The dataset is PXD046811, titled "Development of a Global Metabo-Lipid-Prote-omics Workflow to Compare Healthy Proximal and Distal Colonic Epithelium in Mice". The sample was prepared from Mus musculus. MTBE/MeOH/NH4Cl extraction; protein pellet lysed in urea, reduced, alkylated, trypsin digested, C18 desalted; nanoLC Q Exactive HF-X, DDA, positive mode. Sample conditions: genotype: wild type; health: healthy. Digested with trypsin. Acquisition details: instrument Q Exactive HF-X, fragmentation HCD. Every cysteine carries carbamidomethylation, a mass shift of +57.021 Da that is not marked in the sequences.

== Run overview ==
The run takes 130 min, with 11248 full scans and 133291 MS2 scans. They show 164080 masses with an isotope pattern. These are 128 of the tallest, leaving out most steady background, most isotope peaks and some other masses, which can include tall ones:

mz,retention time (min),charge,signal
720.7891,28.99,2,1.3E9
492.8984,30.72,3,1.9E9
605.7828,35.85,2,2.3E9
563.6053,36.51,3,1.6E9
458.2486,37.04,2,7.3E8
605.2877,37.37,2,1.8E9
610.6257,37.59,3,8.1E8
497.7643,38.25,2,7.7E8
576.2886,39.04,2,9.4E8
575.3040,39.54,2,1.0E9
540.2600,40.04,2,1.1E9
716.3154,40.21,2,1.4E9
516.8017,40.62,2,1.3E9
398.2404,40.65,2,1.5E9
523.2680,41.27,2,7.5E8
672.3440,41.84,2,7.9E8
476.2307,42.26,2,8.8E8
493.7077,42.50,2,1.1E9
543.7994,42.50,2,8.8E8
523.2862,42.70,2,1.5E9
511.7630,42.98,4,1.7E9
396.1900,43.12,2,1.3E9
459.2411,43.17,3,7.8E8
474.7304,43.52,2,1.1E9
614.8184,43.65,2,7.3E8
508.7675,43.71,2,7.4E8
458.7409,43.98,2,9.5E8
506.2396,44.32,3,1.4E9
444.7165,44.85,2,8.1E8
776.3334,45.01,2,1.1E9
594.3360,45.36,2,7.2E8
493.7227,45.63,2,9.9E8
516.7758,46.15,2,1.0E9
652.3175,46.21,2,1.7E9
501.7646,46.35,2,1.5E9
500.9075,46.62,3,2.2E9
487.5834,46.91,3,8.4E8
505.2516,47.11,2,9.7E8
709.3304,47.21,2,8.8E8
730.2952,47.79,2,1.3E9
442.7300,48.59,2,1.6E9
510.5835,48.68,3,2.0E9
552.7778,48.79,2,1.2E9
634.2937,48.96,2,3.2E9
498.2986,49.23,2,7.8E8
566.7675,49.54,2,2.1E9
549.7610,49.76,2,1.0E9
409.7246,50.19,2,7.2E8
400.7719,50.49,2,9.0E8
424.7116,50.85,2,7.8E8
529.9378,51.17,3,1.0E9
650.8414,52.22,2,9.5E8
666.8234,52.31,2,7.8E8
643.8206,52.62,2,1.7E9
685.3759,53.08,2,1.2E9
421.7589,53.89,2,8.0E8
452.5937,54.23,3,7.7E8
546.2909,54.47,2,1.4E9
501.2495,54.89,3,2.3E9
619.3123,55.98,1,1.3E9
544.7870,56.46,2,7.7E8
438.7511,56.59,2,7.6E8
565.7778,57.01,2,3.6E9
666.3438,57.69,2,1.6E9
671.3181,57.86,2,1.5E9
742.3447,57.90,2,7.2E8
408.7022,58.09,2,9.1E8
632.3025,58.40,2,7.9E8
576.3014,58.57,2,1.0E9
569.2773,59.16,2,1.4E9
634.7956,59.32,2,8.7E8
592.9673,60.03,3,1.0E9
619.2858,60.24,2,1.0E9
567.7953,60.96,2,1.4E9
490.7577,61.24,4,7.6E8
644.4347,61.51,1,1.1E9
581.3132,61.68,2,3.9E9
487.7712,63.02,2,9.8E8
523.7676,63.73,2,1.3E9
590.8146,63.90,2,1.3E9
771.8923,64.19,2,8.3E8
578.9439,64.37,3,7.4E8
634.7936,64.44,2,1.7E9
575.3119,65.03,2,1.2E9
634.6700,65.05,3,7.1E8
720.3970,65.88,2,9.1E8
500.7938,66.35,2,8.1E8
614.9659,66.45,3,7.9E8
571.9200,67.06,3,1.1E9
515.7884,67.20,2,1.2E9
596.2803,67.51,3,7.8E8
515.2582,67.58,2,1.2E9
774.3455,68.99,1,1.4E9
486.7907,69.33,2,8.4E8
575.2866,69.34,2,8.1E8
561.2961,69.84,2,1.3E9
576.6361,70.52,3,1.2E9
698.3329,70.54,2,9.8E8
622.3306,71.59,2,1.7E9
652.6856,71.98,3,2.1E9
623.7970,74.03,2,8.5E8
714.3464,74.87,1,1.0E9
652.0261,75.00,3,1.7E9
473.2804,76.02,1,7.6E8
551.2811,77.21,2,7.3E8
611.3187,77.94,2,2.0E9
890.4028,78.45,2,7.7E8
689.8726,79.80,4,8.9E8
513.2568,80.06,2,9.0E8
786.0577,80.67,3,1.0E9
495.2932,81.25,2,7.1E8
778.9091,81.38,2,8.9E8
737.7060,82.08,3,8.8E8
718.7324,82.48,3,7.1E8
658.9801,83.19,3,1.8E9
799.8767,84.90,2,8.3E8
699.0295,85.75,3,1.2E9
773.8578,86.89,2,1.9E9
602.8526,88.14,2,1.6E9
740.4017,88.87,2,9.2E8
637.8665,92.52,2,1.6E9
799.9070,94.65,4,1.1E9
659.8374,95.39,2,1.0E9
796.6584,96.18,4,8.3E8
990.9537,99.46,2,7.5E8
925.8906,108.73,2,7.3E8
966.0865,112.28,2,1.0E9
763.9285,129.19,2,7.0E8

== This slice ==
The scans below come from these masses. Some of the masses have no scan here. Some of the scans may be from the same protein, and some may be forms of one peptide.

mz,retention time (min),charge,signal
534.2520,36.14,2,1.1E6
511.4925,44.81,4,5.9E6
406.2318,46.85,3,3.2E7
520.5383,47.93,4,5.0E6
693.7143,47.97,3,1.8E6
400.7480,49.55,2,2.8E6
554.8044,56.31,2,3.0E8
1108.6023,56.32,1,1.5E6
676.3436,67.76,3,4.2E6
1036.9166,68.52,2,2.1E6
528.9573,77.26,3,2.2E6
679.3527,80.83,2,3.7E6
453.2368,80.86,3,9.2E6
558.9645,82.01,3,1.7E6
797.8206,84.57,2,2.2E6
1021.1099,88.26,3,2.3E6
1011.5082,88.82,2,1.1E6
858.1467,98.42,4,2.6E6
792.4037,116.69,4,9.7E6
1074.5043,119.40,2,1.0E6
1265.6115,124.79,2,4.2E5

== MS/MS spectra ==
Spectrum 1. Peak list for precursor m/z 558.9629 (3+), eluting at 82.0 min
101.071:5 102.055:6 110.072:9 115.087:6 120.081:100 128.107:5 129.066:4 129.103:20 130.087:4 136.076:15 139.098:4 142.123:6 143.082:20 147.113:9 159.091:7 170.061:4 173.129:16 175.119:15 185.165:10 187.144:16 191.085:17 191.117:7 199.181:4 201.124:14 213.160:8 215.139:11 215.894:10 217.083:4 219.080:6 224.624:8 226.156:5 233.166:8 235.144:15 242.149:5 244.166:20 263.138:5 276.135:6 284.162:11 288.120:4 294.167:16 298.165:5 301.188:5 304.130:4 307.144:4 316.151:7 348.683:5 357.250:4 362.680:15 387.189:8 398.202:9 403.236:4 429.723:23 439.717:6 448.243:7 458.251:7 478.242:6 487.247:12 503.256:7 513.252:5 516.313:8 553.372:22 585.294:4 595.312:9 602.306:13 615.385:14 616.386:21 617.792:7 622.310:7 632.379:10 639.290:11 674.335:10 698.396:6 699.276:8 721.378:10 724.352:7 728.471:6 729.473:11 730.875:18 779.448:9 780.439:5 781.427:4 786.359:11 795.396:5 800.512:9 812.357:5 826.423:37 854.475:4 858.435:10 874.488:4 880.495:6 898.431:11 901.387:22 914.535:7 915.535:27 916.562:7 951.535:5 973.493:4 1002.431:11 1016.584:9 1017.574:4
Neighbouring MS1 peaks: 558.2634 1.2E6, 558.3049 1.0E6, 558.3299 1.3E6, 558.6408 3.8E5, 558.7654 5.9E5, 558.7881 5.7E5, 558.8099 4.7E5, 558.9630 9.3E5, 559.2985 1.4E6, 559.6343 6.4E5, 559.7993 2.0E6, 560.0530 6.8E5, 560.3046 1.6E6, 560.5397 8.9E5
Call: RHPGFEATFFQLPK
Confidence: secure, 99%
Protein: Suppressor of tumorigenicity 14 protein homolog (St14, P56677)
Fragment annotation: {"101.071": "imm. Q", "102.055": "imm. E", "110.072": "imm. H", "120.081": "imm. F", "129.103": "y1-H2O", "130.087": "y1-NH3", "147.113": "y1", "224.624": "b4++", "226.156": "y2-H2O", "244.166": "y2", "294.167": "b2", "357.250": "y3", "362.680": "b6++", "398.202": "b7++", "439.717": "b8-H2O++", "448.243": "b4", "513.252": "b9-H2O++", "595.312": "b5", "632.379": "y5", "724.352": "b6", "779.448": "y6", "795.396": "b7", "880.495": "y7", "951.535": "y8"}
Looks chimeric with: VTDAIVLLDR/2 at m/z 557.83, with y1 175.119, b2 201.124, b3 316.151, b4 387.189, y4 516.313, y5 615.385, y6 728.471, y8 914.535

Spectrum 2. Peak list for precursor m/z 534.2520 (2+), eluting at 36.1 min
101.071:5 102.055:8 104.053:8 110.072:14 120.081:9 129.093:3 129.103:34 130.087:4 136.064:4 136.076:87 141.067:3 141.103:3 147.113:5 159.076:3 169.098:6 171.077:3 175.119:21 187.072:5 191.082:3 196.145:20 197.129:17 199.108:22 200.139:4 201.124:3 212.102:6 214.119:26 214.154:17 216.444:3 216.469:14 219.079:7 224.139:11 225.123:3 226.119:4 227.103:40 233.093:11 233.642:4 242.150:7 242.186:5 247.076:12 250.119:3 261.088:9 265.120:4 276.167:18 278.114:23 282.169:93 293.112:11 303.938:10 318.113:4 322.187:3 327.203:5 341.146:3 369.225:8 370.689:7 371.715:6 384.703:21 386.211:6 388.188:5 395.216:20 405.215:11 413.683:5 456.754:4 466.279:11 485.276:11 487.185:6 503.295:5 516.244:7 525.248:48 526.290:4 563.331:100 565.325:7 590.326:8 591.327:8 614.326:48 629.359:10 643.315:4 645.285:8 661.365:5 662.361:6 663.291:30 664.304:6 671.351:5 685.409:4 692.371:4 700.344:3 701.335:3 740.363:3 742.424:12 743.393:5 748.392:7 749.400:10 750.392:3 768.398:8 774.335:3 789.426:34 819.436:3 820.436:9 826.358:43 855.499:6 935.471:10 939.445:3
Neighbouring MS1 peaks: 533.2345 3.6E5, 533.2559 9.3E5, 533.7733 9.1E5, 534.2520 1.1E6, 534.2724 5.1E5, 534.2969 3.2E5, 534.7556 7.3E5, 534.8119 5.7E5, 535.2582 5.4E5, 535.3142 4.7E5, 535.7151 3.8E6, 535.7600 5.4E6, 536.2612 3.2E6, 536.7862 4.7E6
Call: QLYEEETR
Confidence: probable, 90%
Protein: Keratin, type II cuticular 87 (Krt87, Q6IMF0) (or a close relative)
Fragment annotation: {"101.071": "a1", "102.055": "imm. E", "136.076": "imm. Y", "175.119": "y1", "214.154": "a2", "224.139": "b2-H2O", "225.123": "b2-NH3", "242.150": "b2", "276.167": "y2", "388.188": "b3-NH3", "405.215": "b3", "413.683": "y6++", "516.244": "b4-H2O", "525.248": "p-H2O++", "645.285": "b5-H2O", "663.291": "b5", "774.335": "b6-H2O", "826.358": "y6", "939.445": "y7"}

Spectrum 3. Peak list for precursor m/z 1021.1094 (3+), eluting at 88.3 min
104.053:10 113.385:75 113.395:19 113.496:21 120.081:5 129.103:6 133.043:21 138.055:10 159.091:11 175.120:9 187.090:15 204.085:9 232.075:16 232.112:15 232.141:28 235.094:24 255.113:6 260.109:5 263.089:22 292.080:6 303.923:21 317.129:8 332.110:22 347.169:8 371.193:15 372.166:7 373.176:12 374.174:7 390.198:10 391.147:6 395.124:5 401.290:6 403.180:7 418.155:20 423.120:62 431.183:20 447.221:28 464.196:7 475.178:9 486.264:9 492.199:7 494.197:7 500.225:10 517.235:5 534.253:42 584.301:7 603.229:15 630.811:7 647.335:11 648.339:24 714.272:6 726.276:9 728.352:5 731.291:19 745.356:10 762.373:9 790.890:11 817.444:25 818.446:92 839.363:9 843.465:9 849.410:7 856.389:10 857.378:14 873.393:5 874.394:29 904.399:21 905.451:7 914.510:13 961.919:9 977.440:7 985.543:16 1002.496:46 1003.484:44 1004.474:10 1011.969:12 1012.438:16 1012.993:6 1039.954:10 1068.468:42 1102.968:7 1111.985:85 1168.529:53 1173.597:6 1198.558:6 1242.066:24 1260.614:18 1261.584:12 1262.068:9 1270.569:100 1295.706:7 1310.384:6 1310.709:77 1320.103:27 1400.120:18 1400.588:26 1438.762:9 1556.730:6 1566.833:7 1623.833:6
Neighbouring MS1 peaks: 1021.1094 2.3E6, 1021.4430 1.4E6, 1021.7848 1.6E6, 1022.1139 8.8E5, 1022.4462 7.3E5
Call: MMCVGFLSGGVDSCQGDSGGPLSSAEKDGR
Confidence: secure, 99%
Protein: Suppressor of tumorigenicity 14 protein homolog (St14, P56677)
Fragment annotation: {"104.053": "imm. M", "120.081": "imm. F", "133.043": "imm. C(cam)", "175.120": "y1", "232.141": "y2", "235.094": "a2", "263.089": "b2", "317.129": "CVG internal", "347.169": "y3", "373.176": "y7-NH3++", "391.147": "MCV internal", "395.124": "a3", "423.120": "b3", "464.196": "CVGF internal", "630.811": "y13++", "726.276": "b6", "745.356": "y7-NH3", "762.373": "y7", "839.363": "b7", "849.410": "y8", "904.399": "y18++", "961.919": "y19++", "1039.954": "y21++", "1068.468": "y22++", "1102.968": "y23-H2O++", "1111.985": "y23++", "1168.529": "y24++", "1173.597": "y12", "1242.066": "y25++", "1260.614": "y13", "1261.584": "y26-H2O++", "1262.068": "y26-NH3++", "1270.569": "y26++", "1320.103": "y27++", "1400.120": "y28++"}

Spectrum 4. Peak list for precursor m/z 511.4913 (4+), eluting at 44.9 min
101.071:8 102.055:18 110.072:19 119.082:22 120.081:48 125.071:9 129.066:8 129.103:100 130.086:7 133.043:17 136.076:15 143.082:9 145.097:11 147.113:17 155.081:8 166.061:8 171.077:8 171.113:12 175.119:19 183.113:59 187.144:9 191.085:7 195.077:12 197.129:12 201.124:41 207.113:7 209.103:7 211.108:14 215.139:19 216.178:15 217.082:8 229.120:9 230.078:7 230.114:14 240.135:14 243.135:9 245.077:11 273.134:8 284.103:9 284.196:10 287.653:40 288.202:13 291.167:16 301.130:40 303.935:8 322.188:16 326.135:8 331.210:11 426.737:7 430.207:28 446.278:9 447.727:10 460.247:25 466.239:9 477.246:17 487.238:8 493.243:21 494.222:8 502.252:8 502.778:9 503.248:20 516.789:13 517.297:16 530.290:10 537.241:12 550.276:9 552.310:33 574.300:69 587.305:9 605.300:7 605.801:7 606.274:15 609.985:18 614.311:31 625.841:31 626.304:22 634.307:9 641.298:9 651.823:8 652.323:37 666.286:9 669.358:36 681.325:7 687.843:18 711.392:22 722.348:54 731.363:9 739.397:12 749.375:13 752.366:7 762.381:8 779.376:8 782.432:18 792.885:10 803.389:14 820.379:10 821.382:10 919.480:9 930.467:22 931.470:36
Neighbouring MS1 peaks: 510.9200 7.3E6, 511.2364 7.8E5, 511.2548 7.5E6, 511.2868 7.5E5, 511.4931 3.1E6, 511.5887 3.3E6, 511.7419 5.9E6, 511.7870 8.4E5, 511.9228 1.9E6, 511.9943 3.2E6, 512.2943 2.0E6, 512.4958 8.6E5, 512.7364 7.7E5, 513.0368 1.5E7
Call: TQDNSCSFALHAHGAAVTR
Confidence: secure, 99%
Protein: Suppressor of tumorigenicity 14 protein homolog (St14, P56677)
Fragment annotation: {"101.071": "imm. Q", "110.072": "imm. H", "120.081": "imm. F", "133.043": "imm. C(cam)", "175.119": "y1", "230.114": "b2", "446.278": "y4", "460.247": "y9++", "516.789": "y10++", "552.310": "y11++", "625.841": "y12++", "669.358": "y13++", "711.392": "y7", "749.375": "y14++", "782.432": "y8", "792.885": "y15++", "919.480": "y9"}
Looks chimeric with: EVDEKPASTPWGSK/3 at m/z 510.92, with y1 147.113, b2 229.120, y3 291.167, y4 477.246, y5 574.300, y7 762.381, y9 930.467

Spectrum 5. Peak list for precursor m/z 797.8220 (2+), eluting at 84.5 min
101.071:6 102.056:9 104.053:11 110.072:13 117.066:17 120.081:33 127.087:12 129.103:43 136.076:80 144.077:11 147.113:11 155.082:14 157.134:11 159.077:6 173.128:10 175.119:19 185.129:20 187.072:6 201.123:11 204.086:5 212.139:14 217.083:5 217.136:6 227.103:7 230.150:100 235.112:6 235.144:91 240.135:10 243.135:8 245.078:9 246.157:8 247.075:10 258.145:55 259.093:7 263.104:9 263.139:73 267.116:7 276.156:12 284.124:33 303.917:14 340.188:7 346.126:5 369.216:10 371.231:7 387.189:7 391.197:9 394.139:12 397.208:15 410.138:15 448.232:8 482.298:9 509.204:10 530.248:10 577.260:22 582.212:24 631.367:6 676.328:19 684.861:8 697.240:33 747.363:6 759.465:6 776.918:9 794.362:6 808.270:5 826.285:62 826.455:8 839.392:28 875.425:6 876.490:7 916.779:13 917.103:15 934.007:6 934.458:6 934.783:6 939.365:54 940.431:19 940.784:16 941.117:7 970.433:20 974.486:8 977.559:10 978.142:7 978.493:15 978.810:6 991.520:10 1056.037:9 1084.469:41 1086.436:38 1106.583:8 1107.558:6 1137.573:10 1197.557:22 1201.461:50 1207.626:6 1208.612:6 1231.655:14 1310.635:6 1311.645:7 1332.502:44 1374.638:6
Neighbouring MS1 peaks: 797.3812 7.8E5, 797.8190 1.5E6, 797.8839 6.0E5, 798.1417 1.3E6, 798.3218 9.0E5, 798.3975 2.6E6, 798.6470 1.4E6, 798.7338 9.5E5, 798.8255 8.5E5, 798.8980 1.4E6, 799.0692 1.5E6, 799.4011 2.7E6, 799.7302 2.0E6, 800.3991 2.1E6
Call: VYMDFLEDCCSR
Confidence: secure, 99%
Protein: Afamin (Afm, O89020)
Fragment annotation: {"102.056": "imm. E", "104.053": "imm. M", "120.081": "imm. F", "136.076": "imm. Y", "175.119": "y1", "235.144": "a2", "263.139": "b2", "410.138": "YMD internal", "509.204": "b4", "582.212": "y4", "697.240": "y5", "808.270": "y6-H2O", "826.285": "y6", "939.365": "y7", "1086.436": "y8", "1201.461": "y9", "1332.502": "y10"}

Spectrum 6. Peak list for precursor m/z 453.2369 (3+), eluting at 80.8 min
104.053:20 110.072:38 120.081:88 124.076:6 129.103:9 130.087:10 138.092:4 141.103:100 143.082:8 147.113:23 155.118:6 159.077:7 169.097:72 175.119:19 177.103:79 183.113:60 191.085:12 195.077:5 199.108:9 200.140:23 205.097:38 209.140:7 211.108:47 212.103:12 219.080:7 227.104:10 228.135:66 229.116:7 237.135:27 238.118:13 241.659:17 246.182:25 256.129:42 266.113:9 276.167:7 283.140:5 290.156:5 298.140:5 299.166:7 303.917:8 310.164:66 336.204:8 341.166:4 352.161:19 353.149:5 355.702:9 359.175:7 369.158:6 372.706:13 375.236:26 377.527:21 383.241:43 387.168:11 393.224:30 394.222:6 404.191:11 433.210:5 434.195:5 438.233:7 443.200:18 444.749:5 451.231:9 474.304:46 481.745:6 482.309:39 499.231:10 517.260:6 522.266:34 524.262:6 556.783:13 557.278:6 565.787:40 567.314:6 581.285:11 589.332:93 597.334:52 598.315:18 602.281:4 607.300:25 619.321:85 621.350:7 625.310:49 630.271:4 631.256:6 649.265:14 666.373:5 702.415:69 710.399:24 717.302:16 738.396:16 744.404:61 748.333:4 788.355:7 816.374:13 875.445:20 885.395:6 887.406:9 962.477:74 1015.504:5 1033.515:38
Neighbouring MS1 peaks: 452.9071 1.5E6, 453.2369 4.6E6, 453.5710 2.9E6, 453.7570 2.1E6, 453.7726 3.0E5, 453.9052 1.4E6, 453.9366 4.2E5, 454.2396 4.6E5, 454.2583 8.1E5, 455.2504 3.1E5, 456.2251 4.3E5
Call: INPASMFDVHVK
Confidence: secure, 99%
Protein: Glycogen phosphorylase, brain form (Pygb, Q8CI94)
Fragment annotation: {"104.053": "imm. M", "110.072": "imm. H", "120.081": "imm. F", "129.103": "y1-H2O", "130.087": "y1-NH3", "147.113": "y1", "200.140": "a2", "211.108": "b2-NH3", "228.135": "b2", "238.118": "PAS-H2O internal", "241.659": "y4++", "246.182": "y2", "256.129": "PAS internal", "283.140": "NPA internal", "336.204": "VHV internal", "352.161": "DVH internal", "372.706": "y6++", "377.527": "y10+++", "383.241": "y3", "387.168": "PASM internal", "451.231": "DVHV internal", "481.745": "y8++", "482.309": "y4", "499.231": "FDVH internal", "517.260": "y9++", "556.783": "y10-H2O++", "557.278": "y10-NH3++", "565.787": "y10++", "597.334": "y5", "649.265": "PASMFD internal", "744.404": "y6", "875.445": "y7", "962.477": "y8", "1015.504": "y9-H2O", "1033.515": "y9"}
Looks chimeric with: GFLDVVTR/2 at m/z 453.76, with y1 175.119, b2 205.097, y2 276.167, y3 375.236, b4 433.210, y4 474.304, y5 589.332, y6 702.415

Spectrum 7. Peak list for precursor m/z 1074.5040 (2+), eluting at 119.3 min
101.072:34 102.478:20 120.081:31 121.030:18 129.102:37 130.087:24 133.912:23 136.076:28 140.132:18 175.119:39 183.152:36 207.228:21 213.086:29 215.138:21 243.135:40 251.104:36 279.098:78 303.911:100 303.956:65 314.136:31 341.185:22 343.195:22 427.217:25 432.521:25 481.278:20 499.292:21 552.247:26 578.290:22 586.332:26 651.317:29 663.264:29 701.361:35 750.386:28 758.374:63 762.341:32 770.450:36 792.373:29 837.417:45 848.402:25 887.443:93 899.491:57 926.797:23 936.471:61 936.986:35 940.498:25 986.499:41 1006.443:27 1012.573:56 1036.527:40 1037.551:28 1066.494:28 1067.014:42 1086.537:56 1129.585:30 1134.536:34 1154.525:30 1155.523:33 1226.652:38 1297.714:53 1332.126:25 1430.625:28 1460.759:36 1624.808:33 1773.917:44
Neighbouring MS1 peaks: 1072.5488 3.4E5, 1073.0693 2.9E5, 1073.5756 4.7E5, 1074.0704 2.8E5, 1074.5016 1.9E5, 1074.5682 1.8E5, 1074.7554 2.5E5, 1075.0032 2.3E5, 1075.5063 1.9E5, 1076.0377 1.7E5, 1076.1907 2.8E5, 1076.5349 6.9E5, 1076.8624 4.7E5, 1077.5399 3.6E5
Call: no reliable match

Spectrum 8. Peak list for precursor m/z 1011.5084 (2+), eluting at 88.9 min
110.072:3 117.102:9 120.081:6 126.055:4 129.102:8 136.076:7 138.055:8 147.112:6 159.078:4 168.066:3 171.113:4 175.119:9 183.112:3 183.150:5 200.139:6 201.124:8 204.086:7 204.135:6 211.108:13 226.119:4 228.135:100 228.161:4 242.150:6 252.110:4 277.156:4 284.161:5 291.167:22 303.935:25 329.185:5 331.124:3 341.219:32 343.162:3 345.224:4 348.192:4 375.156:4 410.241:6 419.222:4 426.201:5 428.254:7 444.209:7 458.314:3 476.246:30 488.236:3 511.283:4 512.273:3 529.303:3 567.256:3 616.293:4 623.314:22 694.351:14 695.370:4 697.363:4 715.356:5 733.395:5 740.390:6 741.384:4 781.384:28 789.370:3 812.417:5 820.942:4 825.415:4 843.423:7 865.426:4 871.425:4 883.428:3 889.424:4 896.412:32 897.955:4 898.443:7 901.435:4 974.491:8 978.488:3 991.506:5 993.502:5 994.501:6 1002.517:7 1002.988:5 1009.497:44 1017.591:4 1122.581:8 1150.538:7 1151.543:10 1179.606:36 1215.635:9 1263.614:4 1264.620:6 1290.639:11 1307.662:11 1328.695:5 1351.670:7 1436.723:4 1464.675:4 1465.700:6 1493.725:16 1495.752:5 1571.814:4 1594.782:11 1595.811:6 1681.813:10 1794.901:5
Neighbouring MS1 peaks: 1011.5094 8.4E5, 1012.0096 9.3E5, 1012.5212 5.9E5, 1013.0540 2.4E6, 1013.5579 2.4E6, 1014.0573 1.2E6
Call: VQLSTGEQGIIDSAFGQSGK
Confidence: secure, 99%
Protein: Selenocysteine-specific elongation factor (Eefsec, Q9JHW4)
Fragment annotation: {"120.081": "imm. F", "129.102": "y1-H2O", "147.112": "y1", "159.078": "TG internal", "171.113": "GI internal", "183.112": "LS-H2O internal", "200.139": "a2", "201.124": "LS internal", "204.135": "y2", "211.108": "b2-NH3", "228.135": "b2", "242.150": "QL internal", "291.167": "y3", "329.185": "QLS internal", "341.219": "b3", "410.241": "b4-H2O", "419.222": "y4", "428.254": "b4", "476.246": "y5", "511.283": "b5-H2O", "512.273": "b5-NH3", "529.303": "b5", "623.314": "y6", "694.351": "y7", "697.363": "b7-H2O", "715.356": "b7", "781.384": "y8", "789.370": "y16-NH3++", "825.415": "b8-H2O", "843.423": "b8", "883.428": "b9-NH3", "889.424": "y18-NH3++", "896.412": "y9", "897.955": "y18++", "1002.517": "p-H2O++", "1002.988": "p-NH3++", "1009.497": "y10", "1122.581": "y11", "1179.606": "y12", "1290.639": "y13-NH3", "1307.662": "y13", "1328.695": "b13", "1436.723": "y14", "1493.725": "y15", "1594.782": "y16", "1681.813": "y17", "1794.901": "y18"}

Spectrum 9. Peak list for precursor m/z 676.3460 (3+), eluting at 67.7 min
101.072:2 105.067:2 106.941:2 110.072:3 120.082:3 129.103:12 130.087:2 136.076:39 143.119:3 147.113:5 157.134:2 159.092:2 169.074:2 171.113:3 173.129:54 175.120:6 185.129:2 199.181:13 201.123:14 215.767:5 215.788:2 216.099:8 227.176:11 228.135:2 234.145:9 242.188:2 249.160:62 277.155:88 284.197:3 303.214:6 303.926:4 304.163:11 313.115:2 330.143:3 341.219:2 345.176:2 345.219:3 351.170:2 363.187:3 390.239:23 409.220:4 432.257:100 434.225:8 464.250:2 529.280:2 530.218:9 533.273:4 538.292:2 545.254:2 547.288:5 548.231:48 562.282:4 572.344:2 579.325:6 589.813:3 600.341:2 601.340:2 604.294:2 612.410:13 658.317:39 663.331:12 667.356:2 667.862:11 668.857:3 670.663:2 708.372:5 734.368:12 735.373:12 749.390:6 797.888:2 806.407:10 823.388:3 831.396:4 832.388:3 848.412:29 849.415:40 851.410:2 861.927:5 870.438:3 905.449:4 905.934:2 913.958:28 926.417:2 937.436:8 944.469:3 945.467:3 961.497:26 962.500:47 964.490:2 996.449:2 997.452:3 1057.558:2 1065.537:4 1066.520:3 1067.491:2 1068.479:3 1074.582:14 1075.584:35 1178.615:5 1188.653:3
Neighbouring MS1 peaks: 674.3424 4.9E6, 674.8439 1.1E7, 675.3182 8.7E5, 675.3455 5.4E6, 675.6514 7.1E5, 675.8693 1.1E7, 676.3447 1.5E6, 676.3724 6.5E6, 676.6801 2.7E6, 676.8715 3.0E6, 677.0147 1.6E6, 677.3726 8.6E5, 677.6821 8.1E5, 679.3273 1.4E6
Call: SLSQNYGVLKNDEGIAYR
Confidence: secure, 99%
Protein: Peroxiredoxin-2 (Prdx2, Q61171)
Fragment annotation: {"101.072": "imm. Q", "136.076": "imm. Y", "173.129": "a2", "175.120": "y1", "201.123": "b2", "330.143": "SQN internal", "409.220": "y3", "533.273": "y9++", "579.325": "y5", "589.813": "y10++", "667.862": "y12++", "670.663": "p-NH3+++", "708.372": "y6", "749.390": "y13++", "797.888": "y14-NH3++", "806.407": "y14++", "823.388": "y7", "831.396": "b8-H2O", "832.388": "b8-NH3", "849.415": "b8", "861.927": "y15-NH3++", "870.438": "y15++", "905.449": "y16-NH3++", "913.958": "y16++", "937.436": "y8", "944.469": "b9-H2O", "945.467": "b9-NH3", "961.497": "y17-H2O++", "962.500": "b9", "1065.537": "y9", "1178.615": "y10"}
Looks chimeric with: YLILNATQAESK/2 at m/z 675.87, with y1 147.113, y2 234.145, b2 277.155, y3 363.187, b3 390.239, y4 434.225, y5 562.282, y6 663.331, y7 734.368, y8 848.412, y10 1074.582

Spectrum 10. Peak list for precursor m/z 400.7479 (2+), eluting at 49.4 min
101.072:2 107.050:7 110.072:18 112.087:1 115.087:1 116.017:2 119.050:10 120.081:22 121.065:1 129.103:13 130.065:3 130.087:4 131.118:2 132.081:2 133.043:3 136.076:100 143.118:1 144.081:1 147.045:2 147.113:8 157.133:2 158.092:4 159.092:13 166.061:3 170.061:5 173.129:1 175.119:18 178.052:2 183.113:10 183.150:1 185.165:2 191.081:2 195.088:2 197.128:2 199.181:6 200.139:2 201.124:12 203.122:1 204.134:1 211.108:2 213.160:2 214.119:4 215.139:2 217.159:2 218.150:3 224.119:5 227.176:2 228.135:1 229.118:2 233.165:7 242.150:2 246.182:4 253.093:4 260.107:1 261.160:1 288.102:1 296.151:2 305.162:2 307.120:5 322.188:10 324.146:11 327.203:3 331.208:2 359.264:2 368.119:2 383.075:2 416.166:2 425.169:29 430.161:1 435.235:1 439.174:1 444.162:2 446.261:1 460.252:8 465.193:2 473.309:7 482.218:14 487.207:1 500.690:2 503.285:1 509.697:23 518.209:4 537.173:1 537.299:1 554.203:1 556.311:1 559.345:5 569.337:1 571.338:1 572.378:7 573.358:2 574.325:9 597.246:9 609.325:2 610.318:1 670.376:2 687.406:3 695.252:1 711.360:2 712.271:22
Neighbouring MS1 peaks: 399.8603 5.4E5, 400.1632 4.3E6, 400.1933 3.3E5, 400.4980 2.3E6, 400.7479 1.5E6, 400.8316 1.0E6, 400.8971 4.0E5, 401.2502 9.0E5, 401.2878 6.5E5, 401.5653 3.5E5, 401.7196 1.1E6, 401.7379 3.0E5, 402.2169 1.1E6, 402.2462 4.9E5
Call: LLVEQAK
Confidence: uncertain, 40%
Alternative assignments: EVVNIVK (outside chance, 20%); LQLVEAK (outside chance, 10%); LLQEAVK (outside chance, 5%); something unlisted (outside chance, 25%)
Fragment annotation, assuming the first: {"101.072": "imm. Q", "129.103": "y1-H2O", "130.087": "y1-NH3", "147.113": "y1", "199.181": "a2", "200.139": "y2-H2O", "201.124": "y2-NH3", "218.150": "y2", "227.176": "b2", "556.311": "y5-H2O", "574.325": "y5", "670.376": "y6-NH3", "687.406": "y6"}

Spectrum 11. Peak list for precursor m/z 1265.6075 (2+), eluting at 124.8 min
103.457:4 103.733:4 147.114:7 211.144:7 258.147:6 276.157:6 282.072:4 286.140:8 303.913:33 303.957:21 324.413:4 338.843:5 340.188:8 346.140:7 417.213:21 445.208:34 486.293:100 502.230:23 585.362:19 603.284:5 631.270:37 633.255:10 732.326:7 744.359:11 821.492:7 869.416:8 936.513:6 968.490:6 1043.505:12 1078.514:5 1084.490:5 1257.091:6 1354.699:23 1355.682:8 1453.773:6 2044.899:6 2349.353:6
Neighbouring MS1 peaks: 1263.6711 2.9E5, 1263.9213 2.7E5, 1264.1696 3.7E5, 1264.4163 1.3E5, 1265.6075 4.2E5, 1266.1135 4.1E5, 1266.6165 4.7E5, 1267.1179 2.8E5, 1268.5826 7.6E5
Call: no reliable match

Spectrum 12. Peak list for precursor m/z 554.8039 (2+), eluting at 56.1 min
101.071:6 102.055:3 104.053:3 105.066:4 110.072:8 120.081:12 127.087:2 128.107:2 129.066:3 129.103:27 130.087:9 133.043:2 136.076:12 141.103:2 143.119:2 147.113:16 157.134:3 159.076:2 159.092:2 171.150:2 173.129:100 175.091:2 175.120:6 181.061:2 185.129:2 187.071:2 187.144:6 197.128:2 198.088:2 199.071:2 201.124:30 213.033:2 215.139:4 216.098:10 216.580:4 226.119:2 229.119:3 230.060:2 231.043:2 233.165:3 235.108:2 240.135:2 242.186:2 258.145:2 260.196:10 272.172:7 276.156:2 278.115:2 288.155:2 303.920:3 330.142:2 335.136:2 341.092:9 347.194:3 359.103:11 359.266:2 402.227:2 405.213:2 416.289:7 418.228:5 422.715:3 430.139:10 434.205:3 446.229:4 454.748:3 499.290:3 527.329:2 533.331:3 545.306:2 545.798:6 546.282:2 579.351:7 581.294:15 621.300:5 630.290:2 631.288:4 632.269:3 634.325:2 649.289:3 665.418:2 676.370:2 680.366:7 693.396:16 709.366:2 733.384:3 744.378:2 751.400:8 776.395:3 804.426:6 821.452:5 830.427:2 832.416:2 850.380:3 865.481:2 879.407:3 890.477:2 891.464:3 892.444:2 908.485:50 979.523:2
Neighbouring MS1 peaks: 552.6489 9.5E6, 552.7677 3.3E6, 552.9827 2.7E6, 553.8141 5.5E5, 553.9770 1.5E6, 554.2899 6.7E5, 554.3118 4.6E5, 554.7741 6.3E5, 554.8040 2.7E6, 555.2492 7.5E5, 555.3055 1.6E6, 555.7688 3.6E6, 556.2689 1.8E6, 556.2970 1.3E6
Against scan 9, this peptide measures about 918.42 Da lighter. Shared peaks include that scan's b2. Shifted by that mass, divided by the ion's charge: scan 9's y9 to 147.113 (y1 here), y10 to 260.196 (y2 here), y16++ to 454.748 (y8++ here).
Call: SLSQNYGVLK
Confidence: secure, 99%
Protein: Peroxiredoxin-2 (Prdx2, Q61171)
Fragment annotation: {"101.071": "imm. Q", "129.103": "y1-H2O", "130.087": "y1-NH3", "136.076": "imm. Y", "147.113": "y1", "173.129": "a2", "198.088": "SQ-H2O internal", "201.124": "b2", "216.098": "SQ internal", "242.186": "y2-H2O", "260.196": "y2", "278.115": "NY internal", "288.155": "b3", "330.142": "SQN internal", "335.136": "NYG internal", "359.266": "y3", "416.289": "y4", "434.205": "NYGV internal", "446.229": "y8-NH3++", "454.748": "y8++", "545.798": "p-H2O++", "579.351": "y5", "676.370": "y6-NH3", "693.396": "y6", "804.426": "y7-NH3", "821.452": "y7", "890.477": "y8-H2O", "891.464": "y8-NH3", "908.485": "y8"}

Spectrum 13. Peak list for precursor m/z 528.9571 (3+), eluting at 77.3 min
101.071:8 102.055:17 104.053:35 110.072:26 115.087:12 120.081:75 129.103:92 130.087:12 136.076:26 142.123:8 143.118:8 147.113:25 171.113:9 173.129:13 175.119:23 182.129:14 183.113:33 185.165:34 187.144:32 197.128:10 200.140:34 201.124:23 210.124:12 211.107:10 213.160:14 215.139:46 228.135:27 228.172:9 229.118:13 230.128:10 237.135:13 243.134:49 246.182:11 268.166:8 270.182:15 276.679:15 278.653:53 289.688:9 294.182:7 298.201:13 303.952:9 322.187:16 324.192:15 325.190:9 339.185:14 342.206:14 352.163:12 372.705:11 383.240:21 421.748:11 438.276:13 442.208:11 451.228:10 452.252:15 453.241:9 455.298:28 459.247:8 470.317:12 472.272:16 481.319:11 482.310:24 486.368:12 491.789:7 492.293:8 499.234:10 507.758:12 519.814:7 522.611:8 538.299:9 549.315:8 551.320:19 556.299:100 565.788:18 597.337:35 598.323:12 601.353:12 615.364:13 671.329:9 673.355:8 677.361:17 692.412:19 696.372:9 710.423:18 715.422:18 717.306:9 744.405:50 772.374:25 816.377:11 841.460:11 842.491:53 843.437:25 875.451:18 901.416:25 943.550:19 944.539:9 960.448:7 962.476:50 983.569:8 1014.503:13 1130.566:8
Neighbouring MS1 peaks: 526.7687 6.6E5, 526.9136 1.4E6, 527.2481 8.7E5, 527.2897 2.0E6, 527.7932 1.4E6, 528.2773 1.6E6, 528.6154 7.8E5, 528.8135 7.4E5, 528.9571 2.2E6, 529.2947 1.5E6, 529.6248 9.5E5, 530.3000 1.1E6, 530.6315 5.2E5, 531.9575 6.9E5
Against scan 6, this peptide measures about 227.16 Da heavier. Shared peaks include scan 6's y3, y4, y5, y6, y6++, y7, y8 and y10++. Moved by the same mass: scan 6's b2 to 455.298 (b4 here).
Call: VKINPASMFDVHVK
Confidence: secure, 99%
Protein: Glycogen phosphorylase, brain form (Pygb, Q8CI94)
Fragment annotation: {"104.053": "imm. M", "110.072": "imm. H", "120.081": "imm. F", "129.103": "y1-H2O", "130.087": "y1-NH3", "147.113": "y1", "228.172": "b2", "246.182": "y2", "268.166": "b5-NH3++", "276.679": "b5++", "325.190": "INP internal", "352.163": "DVH internal", "372.705": "y6++", "383.240": "y3", "438.276": "b4-NH3", "451.228": "DVHV internal", "455.298": "b4", "482.310": "y4", "499.234": "FDVH internal", "565.788": "y10++", "597.337": "y5", "692.412": "b7-H2O", "710.423": "b7", "744.405": "y6", "841.460": "b8", "875.451": "y7", "962.476": "y8", "1130.566": "y10"}
Looks chimeric with: QVIEVLETDPHFR/3 at m/z 528.28, with y1 175.119, b2 228.135, y2 322.187, y3 459.247, y4 556.299, y5 671.329, y6 772.374, y7 901.416, y8 1014.503

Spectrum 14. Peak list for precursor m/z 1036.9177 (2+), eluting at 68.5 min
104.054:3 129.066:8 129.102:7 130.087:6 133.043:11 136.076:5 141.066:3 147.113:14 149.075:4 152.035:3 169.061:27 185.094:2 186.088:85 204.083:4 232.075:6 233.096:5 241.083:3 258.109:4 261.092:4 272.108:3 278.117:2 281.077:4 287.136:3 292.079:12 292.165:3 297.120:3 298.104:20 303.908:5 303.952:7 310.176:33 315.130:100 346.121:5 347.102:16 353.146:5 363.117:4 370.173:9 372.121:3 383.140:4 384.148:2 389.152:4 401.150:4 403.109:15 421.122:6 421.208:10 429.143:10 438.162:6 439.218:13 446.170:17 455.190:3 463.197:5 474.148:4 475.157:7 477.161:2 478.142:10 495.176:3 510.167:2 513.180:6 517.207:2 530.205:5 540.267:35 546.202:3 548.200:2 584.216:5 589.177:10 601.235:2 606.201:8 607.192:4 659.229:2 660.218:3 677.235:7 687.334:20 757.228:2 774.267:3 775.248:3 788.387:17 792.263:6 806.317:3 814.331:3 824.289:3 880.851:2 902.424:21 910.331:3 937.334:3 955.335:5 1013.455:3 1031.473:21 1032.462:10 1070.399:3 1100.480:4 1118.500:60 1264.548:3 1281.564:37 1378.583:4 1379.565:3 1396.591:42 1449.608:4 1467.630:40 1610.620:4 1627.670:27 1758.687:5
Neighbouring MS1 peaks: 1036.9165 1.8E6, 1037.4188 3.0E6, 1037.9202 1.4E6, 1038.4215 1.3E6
Call: GQEMCADYSENTFTEYK
Confidence: secure, 99%
Protein: Vitamin D-binding protein (Gc, P21614)
Fragment annotation: {"104.054": "imm. M", "129.102": "y1-H2O", "130.087": "y1-NH3", "133.043": "imm. C(cam)", "136.076": "imm. Y", "147.113": "y1", "169.061": "b2-NH3", "186.088": "b2", "232.075": "CA internal", "233.096": "EM-CO internal", "258.109": "QE internal", "261.092": "EM internal", "287.136": "a3", "292.079": "MC internal", "292.165": "y2-H2O", "297.120": "b3-H2O", "298.104": "b3-NH3", "310.176": "y2", "315.130": "b3", "347.102": "CAD internal", "363.117": "MCA internal", "389.152": "QEM internal", "403.109": "EMC-H2O internal", "421.122": "EMC internal", "421.208": "y3-H2O", "429.143": "b4-NH3", "439.218": "y3", "446.170": "b4", "478.142": "MCAD internal", "495.176": "DYSE internal", "510.167": "CADY internal", "540.267": "y4", "589.177": "b5-NH3", "606.201": "b5", "659.229": "b6-H2O", "660.218": "b6-NH3", "677.235": "b6", "687.334": "y5", "788.387": "y6", "792.263": "b7", "814.331": "y13++", "902.424": "y7", "955.335": "b8", "1013.455": "y8-H2O", "1031.473": "y8", "1100.480": "y9-H2O", "1118.500": "y9", "1264.548": "y10-NH3", "1281.564": "y10", "1378.583": "y11-H2O", "1379.565": "y11-NH3", "1396.591": "y11", "1449.608": "y12-H2O", "1467.630": "y12", "1610.620": "y13-NH3", "1627.670": "y13", "1758.687": "y14"}

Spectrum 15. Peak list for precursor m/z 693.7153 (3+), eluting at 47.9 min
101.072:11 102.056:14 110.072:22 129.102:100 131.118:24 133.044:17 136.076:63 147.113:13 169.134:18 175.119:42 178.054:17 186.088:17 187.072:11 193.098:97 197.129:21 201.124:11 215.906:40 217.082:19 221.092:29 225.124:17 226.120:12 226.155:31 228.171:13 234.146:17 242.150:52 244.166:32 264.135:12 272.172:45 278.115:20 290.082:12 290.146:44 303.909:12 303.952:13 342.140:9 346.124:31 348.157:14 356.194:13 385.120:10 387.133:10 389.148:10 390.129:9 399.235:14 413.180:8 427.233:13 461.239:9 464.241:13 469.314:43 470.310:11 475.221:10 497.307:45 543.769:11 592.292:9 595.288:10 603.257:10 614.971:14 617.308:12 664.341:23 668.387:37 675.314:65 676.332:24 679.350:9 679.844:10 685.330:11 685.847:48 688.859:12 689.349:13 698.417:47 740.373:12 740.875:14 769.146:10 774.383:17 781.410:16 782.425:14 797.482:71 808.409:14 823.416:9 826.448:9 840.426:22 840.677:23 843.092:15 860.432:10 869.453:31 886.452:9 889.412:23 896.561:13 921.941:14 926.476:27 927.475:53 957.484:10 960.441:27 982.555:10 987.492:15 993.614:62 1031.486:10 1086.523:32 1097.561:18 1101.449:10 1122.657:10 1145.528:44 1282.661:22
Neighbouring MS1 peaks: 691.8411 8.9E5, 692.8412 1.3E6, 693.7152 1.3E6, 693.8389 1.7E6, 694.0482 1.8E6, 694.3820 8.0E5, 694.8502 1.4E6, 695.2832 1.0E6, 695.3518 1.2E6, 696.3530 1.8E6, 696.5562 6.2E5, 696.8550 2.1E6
Call: VKELNNVCEPVVTQPKPK
Confidence: secure, 99%
Protein: Heat shock protein 105 kDa (Hsph1, Q61699)
Fragment annotation: {"101.072": "imm. Q", "102.056": "imm. E", "129.102": "y1-H2O", "133.044": "imm. C(cam)", "147.113": "y1", "226.155": "y2-H2O", "228.171": "b2", "244.166": "y2", "387.133": "CEP internal", "389.148": "VCE internal", "399.235": "b7++", "469.314": "y4", "497.307": "y9++", "543.769": "b9++", "592.292": "b10++", "698.417": "y6", "797.482": "y7", "896.561": "y8", "926.476": "y16++", "957.484": "b8", "993.614": "y9", "1086.523": "b9", "1122.657": "y10", "1282.661": "b11"}

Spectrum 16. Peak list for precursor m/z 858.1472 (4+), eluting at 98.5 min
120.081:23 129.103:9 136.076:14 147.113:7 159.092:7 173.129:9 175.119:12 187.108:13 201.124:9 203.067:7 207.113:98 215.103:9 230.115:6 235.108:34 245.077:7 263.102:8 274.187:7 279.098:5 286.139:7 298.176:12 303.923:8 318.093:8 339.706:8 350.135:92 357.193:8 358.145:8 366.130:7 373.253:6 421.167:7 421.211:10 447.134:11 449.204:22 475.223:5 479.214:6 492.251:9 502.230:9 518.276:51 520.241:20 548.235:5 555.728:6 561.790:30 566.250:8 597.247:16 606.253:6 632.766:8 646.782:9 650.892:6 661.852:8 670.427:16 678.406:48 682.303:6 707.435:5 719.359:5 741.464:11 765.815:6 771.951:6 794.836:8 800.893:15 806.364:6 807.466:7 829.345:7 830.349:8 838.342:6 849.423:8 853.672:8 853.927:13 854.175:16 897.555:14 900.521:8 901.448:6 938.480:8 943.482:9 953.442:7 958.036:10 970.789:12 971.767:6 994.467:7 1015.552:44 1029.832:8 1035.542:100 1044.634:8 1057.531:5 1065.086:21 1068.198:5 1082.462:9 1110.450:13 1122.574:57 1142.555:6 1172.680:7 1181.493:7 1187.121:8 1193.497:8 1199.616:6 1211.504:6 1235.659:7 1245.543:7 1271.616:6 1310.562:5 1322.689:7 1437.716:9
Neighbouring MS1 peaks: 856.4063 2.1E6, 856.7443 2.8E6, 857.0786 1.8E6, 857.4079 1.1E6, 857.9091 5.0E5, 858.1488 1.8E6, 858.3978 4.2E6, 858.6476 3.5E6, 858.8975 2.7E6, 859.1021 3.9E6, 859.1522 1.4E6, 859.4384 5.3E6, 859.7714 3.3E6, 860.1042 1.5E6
Call: SFDVAPCDEHGSDLVTVYDSLSPMEPHAVVR
Confidence: secure, 99%
Protein: Suppressor of tumorigenicity 14 protein homolog (St14, P56677)
Fragment annotation: {"120.081": "imm. F", "136.076": "imm. Y", "173.129": "VT-CO internal", "175.119": "y1", "187.108": "DV-CO internal", "201.124": "VT internal", "207.113": "a2", "215.103": "DV internal", "235.108": "b2", "245.077": "DE internal", "263.102": "FD internal", "274.187": "y2", "279.098": "YD internal", "286.139": "DVA internal", "298.176": "LSP internal", "339.706": "y6++", "350.135": "b3", "358.145": "PME internal", "366.130": "YDS internal", "373.253": "y3", "421.211": "a4", "449.204": "b4", "479.214": "TVYD internal", "502.230": "b5-H2O", "518.276": "y9++", "520.241": "b5", "561.790": "y10++", "661.852": "y12++", "678.406": "y6", "719.359": "y13++", "765.815": "b14++", "800.893": "y14++", "938.480": "y8", "970.789": "y26+++", "994.467": "y27+++", "1035.542": "y9", "1122.574": "y10", "1235.659": "y11", "1322.689": "y12", "1437.716": "y13"}
Looks chimeric with: SDDEVDDSAVELKQFGVAPLTIAR/3 at m/z 859.11, with b2 203.067, b3 318.093, b4 447.134, y6 670.427, y7 741.464, y9 897.555, y11 1172.680

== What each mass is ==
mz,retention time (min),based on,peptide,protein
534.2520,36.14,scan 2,QLYEEETR,Krt87 (or a close relative)
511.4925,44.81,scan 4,TQDNSCSFALHAHGAAVTR,St14
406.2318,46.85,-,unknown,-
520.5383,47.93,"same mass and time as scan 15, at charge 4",VKELNNVCEPVVTQPKPK,Hsph1
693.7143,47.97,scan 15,VKELNNVCEPVVTQPKPK,Hsph1
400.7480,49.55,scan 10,LLVEQAK (only a guess),-
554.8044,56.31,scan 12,SLSQNYGVLK,Prdx2
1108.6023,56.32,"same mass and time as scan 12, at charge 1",SLSQNYGVLK,Prdx2
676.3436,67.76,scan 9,SLSQNYGVLKNDEGIAYR,Prdx2
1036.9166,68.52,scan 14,GQEMCADYSENTFTEYK,Gc
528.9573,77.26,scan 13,VKINPASMFDVHVK,Pygb
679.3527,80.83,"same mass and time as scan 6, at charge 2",INPASMFDVHVK,Pygb
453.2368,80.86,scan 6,INPASMFDVHVK,Pygb
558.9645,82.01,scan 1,RHPGFEATFFQLPK,St14
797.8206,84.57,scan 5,VYMDFLEDCCSR,Afm
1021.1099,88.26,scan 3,MMCVGFLSGGVDSCQGDSGGPLSSAEKDGR,St14
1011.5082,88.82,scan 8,VQLSTGEQGIIDSAFGQSGK,Eefsec
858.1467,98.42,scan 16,SFDVAPCDEHGSDLVTVYDSLSPMEPHAVVR,St14
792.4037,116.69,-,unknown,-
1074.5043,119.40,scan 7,unknown,-
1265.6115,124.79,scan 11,unknown,-

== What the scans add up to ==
- Scans 1, 3, 4 and 16: 4 peptides of Suppressor of tumorigenicity 14 protein homolog (St14, P56677). These scans cover residues 209-227, 262-292, 323-336 and 788-817 of its 855 residues.
- Scans 6 and 13: 2 peptides of Glycogen phosphorylase, brain form (Pygb, Q8CI94). These scans cover residues 556-569 of its 843 residues.
- Scans 9 and 12: 2 peptides of Peroxiredoxin-2 (Prdx2, Q61171). These scans cover residues 110-127 of its 198 residues.